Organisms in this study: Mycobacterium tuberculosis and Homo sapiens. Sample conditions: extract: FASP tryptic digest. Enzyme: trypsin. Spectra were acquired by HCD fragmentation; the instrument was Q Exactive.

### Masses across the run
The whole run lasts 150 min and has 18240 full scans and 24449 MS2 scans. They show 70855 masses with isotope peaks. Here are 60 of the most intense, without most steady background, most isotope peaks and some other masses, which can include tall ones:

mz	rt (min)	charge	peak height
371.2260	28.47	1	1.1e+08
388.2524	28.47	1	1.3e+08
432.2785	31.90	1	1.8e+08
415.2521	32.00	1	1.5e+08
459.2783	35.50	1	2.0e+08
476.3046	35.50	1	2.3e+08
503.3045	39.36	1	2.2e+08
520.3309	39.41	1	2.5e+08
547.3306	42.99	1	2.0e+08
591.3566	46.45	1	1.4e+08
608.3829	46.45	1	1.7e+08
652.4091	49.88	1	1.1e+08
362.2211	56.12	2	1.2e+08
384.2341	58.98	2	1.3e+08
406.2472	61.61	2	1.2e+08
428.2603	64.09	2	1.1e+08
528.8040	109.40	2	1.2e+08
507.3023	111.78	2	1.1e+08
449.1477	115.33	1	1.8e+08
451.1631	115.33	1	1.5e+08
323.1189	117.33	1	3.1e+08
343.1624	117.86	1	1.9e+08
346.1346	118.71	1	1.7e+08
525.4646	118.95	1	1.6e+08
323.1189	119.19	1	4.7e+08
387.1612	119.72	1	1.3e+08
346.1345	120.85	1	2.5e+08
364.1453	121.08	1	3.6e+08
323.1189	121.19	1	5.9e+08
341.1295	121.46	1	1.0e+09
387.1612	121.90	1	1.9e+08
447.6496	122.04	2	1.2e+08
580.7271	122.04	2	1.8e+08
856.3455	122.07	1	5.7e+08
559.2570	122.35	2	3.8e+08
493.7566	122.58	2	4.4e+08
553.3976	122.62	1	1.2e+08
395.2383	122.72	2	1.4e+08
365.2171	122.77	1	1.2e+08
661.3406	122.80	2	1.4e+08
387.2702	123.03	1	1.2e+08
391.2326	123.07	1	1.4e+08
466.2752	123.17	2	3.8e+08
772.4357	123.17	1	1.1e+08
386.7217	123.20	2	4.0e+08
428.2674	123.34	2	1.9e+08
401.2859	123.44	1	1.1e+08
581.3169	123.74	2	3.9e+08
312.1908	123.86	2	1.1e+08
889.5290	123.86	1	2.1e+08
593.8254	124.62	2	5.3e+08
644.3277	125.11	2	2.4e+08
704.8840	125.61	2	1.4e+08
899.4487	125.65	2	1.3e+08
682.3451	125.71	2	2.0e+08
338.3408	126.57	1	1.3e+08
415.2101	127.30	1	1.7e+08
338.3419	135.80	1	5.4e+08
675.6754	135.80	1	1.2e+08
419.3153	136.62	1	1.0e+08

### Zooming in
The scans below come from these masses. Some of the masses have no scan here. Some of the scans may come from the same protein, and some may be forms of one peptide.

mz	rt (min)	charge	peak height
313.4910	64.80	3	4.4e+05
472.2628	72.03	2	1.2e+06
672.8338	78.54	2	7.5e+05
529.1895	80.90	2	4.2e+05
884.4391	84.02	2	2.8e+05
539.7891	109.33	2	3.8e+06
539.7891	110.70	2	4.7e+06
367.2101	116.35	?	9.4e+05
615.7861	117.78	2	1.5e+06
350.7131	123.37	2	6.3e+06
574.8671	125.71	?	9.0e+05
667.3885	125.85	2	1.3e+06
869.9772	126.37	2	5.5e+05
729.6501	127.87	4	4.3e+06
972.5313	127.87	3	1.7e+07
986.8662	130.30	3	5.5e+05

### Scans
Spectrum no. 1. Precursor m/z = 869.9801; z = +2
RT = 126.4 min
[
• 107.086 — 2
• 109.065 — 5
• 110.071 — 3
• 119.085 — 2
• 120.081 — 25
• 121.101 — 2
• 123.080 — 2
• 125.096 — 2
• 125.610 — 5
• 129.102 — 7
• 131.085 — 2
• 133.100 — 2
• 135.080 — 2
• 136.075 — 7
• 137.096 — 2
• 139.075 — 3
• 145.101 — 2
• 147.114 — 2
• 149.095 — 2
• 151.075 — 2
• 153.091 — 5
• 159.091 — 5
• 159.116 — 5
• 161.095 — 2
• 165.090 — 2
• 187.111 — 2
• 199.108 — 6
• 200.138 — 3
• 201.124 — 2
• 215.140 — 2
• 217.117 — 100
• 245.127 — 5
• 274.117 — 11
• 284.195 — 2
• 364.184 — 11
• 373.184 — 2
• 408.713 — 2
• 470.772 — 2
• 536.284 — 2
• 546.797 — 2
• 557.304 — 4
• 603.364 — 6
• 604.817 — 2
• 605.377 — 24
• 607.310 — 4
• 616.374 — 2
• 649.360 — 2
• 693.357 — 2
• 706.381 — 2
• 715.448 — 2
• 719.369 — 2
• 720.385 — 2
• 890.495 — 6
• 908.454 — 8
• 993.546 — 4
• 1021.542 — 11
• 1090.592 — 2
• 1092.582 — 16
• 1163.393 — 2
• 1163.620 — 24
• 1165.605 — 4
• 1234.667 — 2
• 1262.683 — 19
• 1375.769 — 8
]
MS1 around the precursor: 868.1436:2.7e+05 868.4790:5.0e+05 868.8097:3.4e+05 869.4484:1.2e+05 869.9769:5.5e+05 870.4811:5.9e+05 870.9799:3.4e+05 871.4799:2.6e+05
Assignment: SWVLAVDHLAAVLFPT (prob. 99%)
From: Protein LEG1 homolog (LEG1, Q6P5S2)
Marked peaks: 110.071 = immonium H, 120.081 = immonium F, 159.091 = immonium W, 199.108 = y2-H2O, 217.117 = y2, 245.127 = internal FP, 274.117 = b2, 284.195 = internal VLA, 364.184 = y3, 373.184 = b3, 546.797 = b10++, 557.304 = b5, 908.454 = b8, 993.546 = a9, 1021.542 = b9, 1092.582 = b10, 1163.620 = b11, 1262.683 = b12, 1375.769 = b13

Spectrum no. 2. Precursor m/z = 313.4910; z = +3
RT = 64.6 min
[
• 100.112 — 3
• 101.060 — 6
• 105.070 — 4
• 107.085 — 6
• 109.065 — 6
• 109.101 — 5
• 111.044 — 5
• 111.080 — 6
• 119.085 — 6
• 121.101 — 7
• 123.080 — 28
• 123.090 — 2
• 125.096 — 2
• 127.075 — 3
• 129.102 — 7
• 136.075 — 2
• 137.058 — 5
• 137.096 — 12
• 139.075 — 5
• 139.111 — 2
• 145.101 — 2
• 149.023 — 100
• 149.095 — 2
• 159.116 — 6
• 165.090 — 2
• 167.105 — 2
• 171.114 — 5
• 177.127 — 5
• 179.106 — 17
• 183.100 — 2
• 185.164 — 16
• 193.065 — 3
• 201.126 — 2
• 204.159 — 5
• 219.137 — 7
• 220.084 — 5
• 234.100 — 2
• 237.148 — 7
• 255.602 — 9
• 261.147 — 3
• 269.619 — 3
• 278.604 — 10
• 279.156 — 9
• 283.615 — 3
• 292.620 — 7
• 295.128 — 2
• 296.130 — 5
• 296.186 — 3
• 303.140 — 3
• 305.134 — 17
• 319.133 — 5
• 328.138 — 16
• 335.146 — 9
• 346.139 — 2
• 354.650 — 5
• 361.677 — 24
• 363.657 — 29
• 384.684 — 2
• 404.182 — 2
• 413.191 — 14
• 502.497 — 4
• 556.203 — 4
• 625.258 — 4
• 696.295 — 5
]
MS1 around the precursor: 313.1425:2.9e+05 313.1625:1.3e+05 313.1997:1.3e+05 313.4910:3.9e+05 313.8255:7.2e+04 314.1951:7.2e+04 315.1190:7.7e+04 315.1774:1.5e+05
Assignment: IGLAEEIR, carrying a calcium ion in place of two protons (+37.947 Da) at an undetermined site (prob. 25%)
From: Acetyl-CoA carboxylase 1 (ACACA, Q13085), if the peptide is right
Marked peaks: 171.114 = b2, 283.615 = y4-H2O++, 292.620 = y4++, 319.133 = y5-H2O++, 328.138 = y5++, 384.684 = y6++, 404.182 = y7-H2O++, 413.191 = y7++

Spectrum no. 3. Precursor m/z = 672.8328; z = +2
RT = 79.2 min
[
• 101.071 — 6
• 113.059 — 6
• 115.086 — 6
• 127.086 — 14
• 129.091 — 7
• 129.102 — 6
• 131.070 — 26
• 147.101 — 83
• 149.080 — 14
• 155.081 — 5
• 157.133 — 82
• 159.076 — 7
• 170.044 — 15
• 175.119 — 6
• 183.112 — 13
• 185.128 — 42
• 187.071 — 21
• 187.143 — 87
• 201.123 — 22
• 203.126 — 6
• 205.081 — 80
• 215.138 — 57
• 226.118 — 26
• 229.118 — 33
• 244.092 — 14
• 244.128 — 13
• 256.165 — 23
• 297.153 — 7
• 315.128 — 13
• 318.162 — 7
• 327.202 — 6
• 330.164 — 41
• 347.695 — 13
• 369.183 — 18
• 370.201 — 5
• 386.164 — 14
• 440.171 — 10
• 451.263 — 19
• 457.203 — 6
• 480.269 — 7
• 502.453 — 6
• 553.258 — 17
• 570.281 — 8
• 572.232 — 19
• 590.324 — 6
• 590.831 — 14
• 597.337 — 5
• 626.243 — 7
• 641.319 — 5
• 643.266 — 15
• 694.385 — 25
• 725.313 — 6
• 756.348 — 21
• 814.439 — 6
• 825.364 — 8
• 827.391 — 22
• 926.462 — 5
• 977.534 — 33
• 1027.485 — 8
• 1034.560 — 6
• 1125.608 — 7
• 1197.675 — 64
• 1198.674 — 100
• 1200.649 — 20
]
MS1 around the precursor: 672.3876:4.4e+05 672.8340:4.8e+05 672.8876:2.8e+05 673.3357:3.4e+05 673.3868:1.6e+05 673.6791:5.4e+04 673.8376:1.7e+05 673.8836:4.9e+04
Assignment: AIAANEADAVTLDA (prob. 99%)
From: Serotransferrin (TF, P02787)
Marked peaks: 157.133 = a2, 185.128 = b2, 187.071 = y2-H2O, 205.081 = y2, 256.165 = b3, 315.128 = internal ANE, 318.162 = y3, 327.202 = b4, 330.164 = internal TLD, 386.164 = internal AANE, 553.258 = b6-NH3, 570.281 = b6, 641.319 = b7, 756.348 = b8, 827.391 = b9, 926.462 = b10, 1027.485 = b11

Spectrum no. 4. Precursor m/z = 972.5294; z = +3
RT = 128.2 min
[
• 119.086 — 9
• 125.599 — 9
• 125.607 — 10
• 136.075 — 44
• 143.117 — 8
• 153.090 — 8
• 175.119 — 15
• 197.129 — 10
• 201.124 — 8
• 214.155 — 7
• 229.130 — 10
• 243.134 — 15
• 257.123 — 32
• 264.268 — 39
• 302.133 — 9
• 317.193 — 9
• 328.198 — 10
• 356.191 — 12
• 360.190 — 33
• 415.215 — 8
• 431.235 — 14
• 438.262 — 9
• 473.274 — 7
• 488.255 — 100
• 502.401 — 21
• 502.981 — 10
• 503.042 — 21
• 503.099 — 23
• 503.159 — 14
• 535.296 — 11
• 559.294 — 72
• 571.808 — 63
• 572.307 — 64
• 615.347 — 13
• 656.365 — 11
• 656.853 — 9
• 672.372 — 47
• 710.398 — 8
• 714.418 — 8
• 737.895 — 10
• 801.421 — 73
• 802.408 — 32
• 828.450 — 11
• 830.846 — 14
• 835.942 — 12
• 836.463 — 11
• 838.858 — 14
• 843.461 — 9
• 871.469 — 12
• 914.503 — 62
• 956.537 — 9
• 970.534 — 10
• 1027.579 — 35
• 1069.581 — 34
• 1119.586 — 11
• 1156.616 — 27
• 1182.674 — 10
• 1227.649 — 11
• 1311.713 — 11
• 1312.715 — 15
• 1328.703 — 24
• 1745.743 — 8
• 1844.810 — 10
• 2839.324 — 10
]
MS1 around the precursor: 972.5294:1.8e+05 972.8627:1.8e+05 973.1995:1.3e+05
Assignment: VGAGAPVYLAAVLEYLTAEILELAGNAAR (prob. 99%)
From: Histone H2A type 1-C (H2AC6, Q93077) (or a close relative)
Marked peaks: 136.075 = immonium Y, 175.119 = y1, 197.129 = internal PV, 229.130 = y2-NH3, 243.134 = internal LE, 257.123 = internal NAA, 302.133 = internal TAE, 317.193 = y3, 328.198 = a5, 356.191 = b5, 360.190 = internal PVY, 415.215 = internal LTAE, 431.235 = y4, 473.274 = internal PVYL, 488.255 = y5, 559.294 = y6, 615.347 = internal PVYLAA, 672.372 = y7, 801.421 = y8, 828.450 = b9, 914.503 = y9, 970.534 = b11, 1027.579 = y10, 1069.581 = b12, 1156.616 = y11, 1182.674 = b13, 1227.649 = y12, 1311.713 = b14, 1312.715 = b14 13C, 1328.703 = y13

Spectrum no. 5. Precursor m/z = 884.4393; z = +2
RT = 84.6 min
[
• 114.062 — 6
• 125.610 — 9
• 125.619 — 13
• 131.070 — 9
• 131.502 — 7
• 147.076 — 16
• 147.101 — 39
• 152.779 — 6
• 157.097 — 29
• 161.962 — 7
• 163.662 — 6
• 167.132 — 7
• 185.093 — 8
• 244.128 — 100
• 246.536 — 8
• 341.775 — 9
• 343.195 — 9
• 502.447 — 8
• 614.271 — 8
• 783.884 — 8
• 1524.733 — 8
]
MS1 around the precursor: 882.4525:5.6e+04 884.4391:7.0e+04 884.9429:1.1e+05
Assignment: no confident match

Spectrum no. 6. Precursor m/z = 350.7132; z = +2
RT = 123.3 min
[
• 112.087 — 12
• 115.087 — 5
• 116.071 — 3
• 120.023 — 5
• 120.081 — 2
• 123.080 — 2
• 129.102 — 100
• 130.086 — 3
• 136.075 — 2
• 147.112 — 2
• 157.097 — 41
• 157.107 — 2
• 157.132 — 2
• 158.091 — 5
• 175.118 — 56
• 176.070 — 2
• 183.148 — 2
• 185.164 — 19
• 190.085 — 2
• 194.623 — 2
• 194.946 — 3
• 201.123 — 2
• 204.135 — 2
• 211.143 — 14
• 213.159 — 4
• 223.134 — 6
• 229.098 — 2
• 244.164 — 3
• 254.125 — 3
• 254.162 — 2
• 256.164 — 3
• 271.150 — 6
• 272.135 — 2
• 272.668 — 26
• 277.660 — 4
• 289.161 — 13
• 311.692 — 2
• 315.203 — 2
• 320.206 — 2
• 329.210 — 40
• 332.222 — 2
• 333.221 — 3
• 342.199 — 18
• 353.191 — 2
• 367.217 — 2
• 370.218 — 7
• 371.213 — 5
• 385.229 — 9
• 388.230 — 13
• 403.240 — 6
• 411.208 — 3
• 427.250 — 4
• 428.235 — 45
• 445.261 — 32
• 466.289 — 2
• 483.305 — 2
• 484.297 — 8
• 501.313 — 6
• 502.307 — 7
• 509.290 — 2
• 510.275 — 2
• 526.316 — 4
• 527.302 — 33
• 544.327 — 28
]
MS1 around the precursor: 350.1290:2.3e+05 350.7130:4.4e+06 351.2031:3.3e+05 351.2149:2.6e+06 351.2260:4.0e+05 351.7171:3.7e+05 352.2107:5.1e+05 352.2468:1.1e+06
Assignment: not identified

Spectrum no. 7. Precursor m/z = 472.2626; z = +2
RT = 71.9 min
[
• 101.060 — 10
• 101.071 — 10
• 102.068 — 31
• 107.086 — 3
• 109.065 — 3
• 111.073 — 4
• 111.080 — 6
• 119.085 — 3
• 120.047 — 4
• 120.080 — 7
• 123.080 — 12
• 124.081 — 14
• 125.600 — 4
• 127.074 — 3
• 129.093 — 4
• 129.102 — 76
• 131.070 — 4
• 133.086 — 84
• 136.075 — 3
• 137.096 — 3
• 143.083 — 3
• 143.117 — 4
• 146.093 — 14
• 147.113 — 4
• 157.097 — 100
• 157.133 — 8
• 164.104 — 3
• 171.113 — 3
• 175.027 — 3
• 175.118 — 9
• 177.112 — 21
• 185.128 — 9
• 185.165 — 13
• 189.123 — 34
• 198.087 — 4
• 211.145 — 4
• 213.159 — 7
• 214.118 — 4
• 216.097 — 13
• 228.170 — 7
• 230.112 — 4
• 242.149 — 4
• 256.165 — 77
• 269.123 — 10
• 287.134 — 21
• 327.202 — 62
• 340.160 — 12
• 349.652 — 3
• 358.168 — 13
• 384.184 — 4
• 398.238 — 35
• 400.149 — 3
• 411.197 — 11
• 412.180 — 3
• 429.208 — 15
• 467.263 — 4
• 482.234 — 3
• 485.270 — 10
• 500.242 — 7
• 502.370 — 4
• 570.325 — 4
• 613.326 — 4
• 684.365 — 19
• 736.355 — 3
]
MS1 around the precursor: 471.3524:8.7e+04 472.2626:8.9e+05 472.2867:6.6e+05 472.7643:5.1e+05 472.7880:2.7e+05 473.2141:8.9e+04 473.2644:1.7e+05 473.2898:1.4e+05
Assignment: [+43.0058]-IGLAEEIR (prob. 45%)
From: Acetyl-CoA carboxylase 1 (ACACA, Q13085), if the peptide is right
Marked peaks: 129.102 = a1, 157.097 = b1, 175.118 = y1, 214.118 = b2, 242.149 = internal GLA, 327.202 = b3, 398.238 = b4

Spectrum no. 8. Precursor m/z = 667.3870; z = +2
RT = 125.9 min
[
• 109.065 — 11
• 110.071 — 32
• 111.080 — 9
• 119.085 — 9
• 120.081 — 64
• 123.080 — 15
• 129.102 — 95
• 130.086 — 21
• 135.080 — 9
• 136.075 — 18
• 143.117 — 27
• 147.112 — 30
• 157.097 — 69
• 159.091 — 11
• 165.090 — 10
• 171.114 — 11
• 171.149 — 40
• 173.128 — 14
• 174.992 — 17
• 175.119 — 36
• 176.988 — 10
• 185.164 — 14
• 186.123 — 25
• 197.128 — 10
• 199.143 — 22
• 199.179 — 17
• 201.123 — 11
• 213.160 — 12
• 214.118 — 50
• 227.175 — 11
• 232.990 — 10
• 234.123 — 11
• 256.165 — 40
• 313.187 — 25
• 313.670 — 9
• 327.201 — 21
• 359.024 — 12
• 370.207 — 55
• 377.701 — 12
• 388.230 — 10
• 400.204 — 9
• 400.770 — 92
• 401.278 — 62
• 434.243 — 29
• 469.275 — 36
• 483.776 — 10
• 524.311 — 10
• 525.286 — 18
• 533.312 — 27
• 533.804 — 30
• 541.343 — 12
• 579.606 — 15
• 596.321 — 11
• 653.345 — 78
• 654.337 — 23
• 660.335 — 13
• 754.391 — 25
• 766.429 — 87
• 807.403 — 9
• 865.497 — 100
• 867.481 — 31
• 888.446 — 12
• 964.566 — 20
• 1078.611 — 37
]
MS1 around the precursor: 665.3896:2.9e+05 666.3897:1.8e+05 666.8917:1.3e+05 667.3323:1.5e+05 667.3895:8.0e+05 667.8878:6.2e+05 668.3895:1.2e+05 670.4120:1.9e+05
Assignment: [+43.0058]-LVNVVLGAHNVR (prob. 90%)
From: Myeloblastin (PRTN3, P24158)
Marked peaks: 110.071 = immonium H, 129.102 = a1, 143.117 = internal LG-CO, 157.097 = b1, 171.114 = internal LG, 171.149 = internal VV-CO, 175.119 = y1, 185.164 = internal VL-CO, 186.123 = internal VN-CO, 199.143 = internal VV, 213.160 = internal VL, 214.118 = internal VN, 256.165 = b2, 313.187 = internal VNV, 370.207 = b3, 388.230 = y3, 469.275 = b4, 525.286 = y4, 596.321 = y5, 653.345 = y6, 766.429 = y7, 865.497 = y8, 964.566 = y9, 1078.611 = y10

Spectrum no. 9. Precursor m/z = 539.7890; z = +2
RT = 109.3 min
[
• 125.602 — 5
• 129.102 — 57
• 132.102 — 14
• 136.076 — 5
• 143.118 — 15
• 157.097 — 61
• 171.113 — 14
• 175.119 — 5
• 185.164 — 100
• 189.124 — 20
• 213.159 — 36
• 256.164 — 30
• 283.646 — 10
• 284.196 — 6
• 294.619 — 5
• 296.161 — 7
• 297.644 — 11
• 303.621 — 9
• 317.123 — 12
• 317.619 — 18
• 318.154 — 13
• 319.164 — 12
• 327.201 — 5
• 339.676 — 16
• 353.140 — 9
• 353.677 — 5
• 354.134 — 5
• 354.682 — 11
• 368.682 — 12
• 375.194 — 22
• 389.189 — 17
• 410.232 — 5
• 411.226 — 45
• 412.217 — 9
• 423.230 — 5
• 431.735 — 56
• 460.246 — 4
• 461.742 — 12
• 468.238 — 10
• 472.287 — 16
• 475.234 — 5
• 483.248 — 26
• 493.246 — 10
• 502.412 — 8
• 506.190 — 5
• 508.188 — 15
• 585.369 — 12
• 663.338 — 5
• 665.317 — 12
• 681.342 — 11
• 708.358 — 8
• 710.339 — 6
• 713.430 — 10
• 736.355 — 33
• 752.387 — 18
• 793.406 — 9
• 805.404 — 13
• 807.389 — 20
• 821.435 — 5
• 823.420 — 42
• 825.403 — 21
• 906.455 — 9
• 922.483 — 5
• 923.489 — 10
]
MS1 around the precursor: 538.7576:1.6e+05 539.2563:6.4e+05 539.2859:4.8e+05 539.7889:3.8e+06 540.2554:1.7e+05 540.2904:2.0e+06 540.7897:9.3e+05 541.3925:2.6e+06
Assignment: unidentified

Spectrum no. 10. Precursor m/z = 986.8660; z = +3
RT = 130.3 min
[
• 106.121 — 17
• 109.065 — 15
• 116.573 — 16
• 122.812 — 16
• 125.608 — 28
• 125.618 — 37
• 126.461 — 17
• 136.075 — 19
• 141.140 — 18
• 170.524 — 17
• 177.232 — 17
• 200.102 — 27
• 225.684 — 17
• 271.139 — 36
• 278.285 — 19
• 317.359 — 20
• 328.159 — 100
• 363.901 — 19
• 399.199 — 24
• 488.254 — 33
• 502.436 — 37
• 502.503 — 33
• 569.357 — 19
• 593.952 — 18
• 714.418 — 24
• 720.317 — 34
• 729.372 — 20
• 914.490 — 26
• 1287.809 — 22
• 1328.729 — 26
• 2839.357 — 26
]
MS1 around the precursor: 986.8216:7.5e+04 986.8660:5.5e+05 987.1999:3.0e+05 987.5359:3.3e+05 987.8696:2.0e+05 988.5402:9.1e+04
Assignment: [+43.0058]-VGAGAPVYLAAVLEYLTAEILELAGNAAR (prob. 40%)
From: Histone H2A type 1-C (H2AC6, Q93077) (or a close relative), if the peptide is right
Marked peaks: 136.075 = immonium Y, 200.102 = b2, 271.139 = b3, 328.159 = b4, 399.199 = b5, 488.254 = y5, 914.490 = y9, 1328.729 = y13

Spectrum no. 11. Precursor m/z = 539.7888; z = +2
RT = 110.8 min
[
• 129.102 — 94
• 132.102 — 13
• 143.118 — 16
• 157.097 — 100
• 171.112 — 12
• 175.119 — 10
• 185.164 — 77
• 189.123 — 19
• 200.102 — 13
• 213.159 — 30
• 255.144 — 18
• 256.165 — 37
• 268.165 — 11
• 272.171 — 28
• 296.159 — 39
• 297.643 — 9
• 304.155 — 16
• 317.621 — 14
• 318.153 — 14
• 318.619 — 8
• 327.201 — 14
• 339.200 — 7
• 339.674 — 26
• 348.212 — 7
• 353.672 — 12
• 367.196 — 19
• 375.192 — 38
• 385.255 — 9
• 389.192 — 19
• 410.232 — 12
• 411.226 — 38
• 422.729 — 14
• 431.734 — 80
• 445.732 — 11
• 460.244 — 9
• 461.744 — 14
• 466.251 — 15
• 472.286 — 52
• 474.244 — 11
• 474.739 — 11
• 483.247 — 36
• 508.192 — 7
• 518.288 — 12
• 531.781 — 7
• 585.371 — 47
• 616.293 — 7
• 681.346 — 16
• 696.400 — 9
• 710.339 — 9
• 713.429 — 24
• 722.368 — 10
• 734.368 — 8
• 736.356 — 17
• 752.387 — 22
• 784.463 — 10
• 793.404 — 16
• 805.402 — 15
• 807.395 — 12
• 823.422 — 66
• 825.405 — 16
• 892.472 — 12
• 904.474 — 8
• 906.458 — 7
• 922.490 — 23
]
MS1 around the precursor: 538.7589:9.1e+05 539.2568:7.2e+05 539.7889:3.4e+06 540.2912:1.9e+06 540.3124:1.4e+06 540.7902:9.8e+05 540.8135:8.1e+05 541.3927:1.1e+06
Assignment: no confident match

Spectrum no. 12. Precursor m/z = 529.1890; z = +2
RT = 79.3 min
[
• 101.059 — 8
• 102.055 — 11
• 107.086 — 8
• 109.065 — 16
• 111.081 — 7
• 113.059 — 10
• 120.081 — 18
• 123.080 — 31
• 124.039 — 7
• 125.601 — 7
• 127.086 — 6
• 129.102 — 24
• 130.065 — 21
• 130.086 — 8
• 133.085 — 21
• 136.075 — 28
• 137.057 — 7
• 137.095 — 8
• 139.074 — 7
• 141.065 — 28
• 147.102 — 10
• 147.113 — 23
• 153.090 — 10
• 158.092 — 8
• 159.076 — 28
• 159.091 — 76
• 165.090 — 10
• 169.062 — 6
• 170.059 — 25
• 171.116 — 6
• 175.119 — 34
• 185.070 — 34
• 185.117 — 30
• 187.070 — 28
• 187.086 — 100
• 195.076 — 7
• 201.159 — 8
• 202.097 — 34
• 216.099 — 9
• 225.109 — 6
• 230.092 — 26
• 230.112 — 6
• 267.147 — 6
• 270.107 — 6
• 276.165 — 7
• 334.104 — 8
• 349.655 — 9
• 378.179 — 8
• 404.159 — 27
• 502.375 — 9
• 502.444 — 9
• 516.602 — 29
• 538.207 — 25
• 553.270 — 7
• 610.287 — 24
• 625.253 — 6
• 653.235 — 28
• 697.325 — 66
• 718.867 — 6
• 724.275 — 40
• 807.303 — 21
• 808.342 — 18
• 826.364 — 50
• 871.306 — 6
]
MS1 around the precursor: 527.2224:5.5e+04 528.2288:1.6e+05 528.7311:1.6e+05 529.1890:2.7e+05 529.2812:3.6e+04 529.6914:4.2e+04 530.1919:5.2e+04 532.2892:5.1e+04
Assignment: GEM[+15.9949]ADC[+57.0215]C[+57.0215]AK (prob. 99%)
From: Albumin (ALB, P02768)
Marked peaks: 102.055 = immonium E, 129.102 = y1-H2O, 130.086 = y1-NH3, 147.113 = y1, 159.076 = a2, 169.062 = b2-H2O, 187.070 = b2, 270.107 = b3-CH4SO, 334.104 = b3, 378.179 = y3, 538.207 = y4, 653.235 = y5, 724.275 = y6, 807.303 = y7-CH4SO, 871.306 = y7

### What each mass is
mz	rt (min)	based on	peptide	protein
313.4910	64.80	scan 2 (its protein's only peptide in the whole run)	IGLAEEIR and a calcium ion in place of two protons (+37.947 Da), position not fixed by the fragments (only a guess)	ACACA, if the peptide is right (rests on one peptide)
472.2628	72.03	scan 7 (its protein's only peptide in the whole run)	[+43.0058]-IGLAEEIR (only a guess)	ACACA, if the peptide is right (rests on one peptide)
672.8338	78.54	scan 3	AIAANEADAVTLDA	TF
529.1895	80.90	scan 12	GEM[+15.9949]ADC[+57.0215]C[+57.0215]AK	ALB
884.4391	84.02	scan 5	unknown	-
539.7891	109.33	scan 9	unknown	-
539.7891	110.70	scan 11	unknown	-
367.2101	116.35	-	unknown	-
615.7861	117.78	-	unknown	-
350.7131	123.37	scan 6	unknown	-
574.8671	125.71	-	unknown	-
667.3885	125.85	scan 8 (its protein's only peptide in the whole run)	[+43.0058]-LVNVVLGAHNVR	PRTN3 (rests on one peptide)
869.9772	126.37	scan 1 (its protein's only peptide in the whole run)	SWVLAVDHLAAVLFPT	LEG1 (rests on one peptide)
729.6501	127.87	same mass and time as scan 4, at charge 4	VGAGAPVYLAAVLEYLTAEILELAGNAAR	H2AC6 (or a close relative)
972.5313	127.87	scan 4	VGAGAPVYLAAVLEYLTAEILELAGNAAR	H2AC6 (or a close relative)
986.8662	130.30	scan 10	[+43.0058]-VGAGAPVYLAAVLEYLTAEILELAGNAAR (only a guess)	H2AC6 (or a close relative), if the peptide is right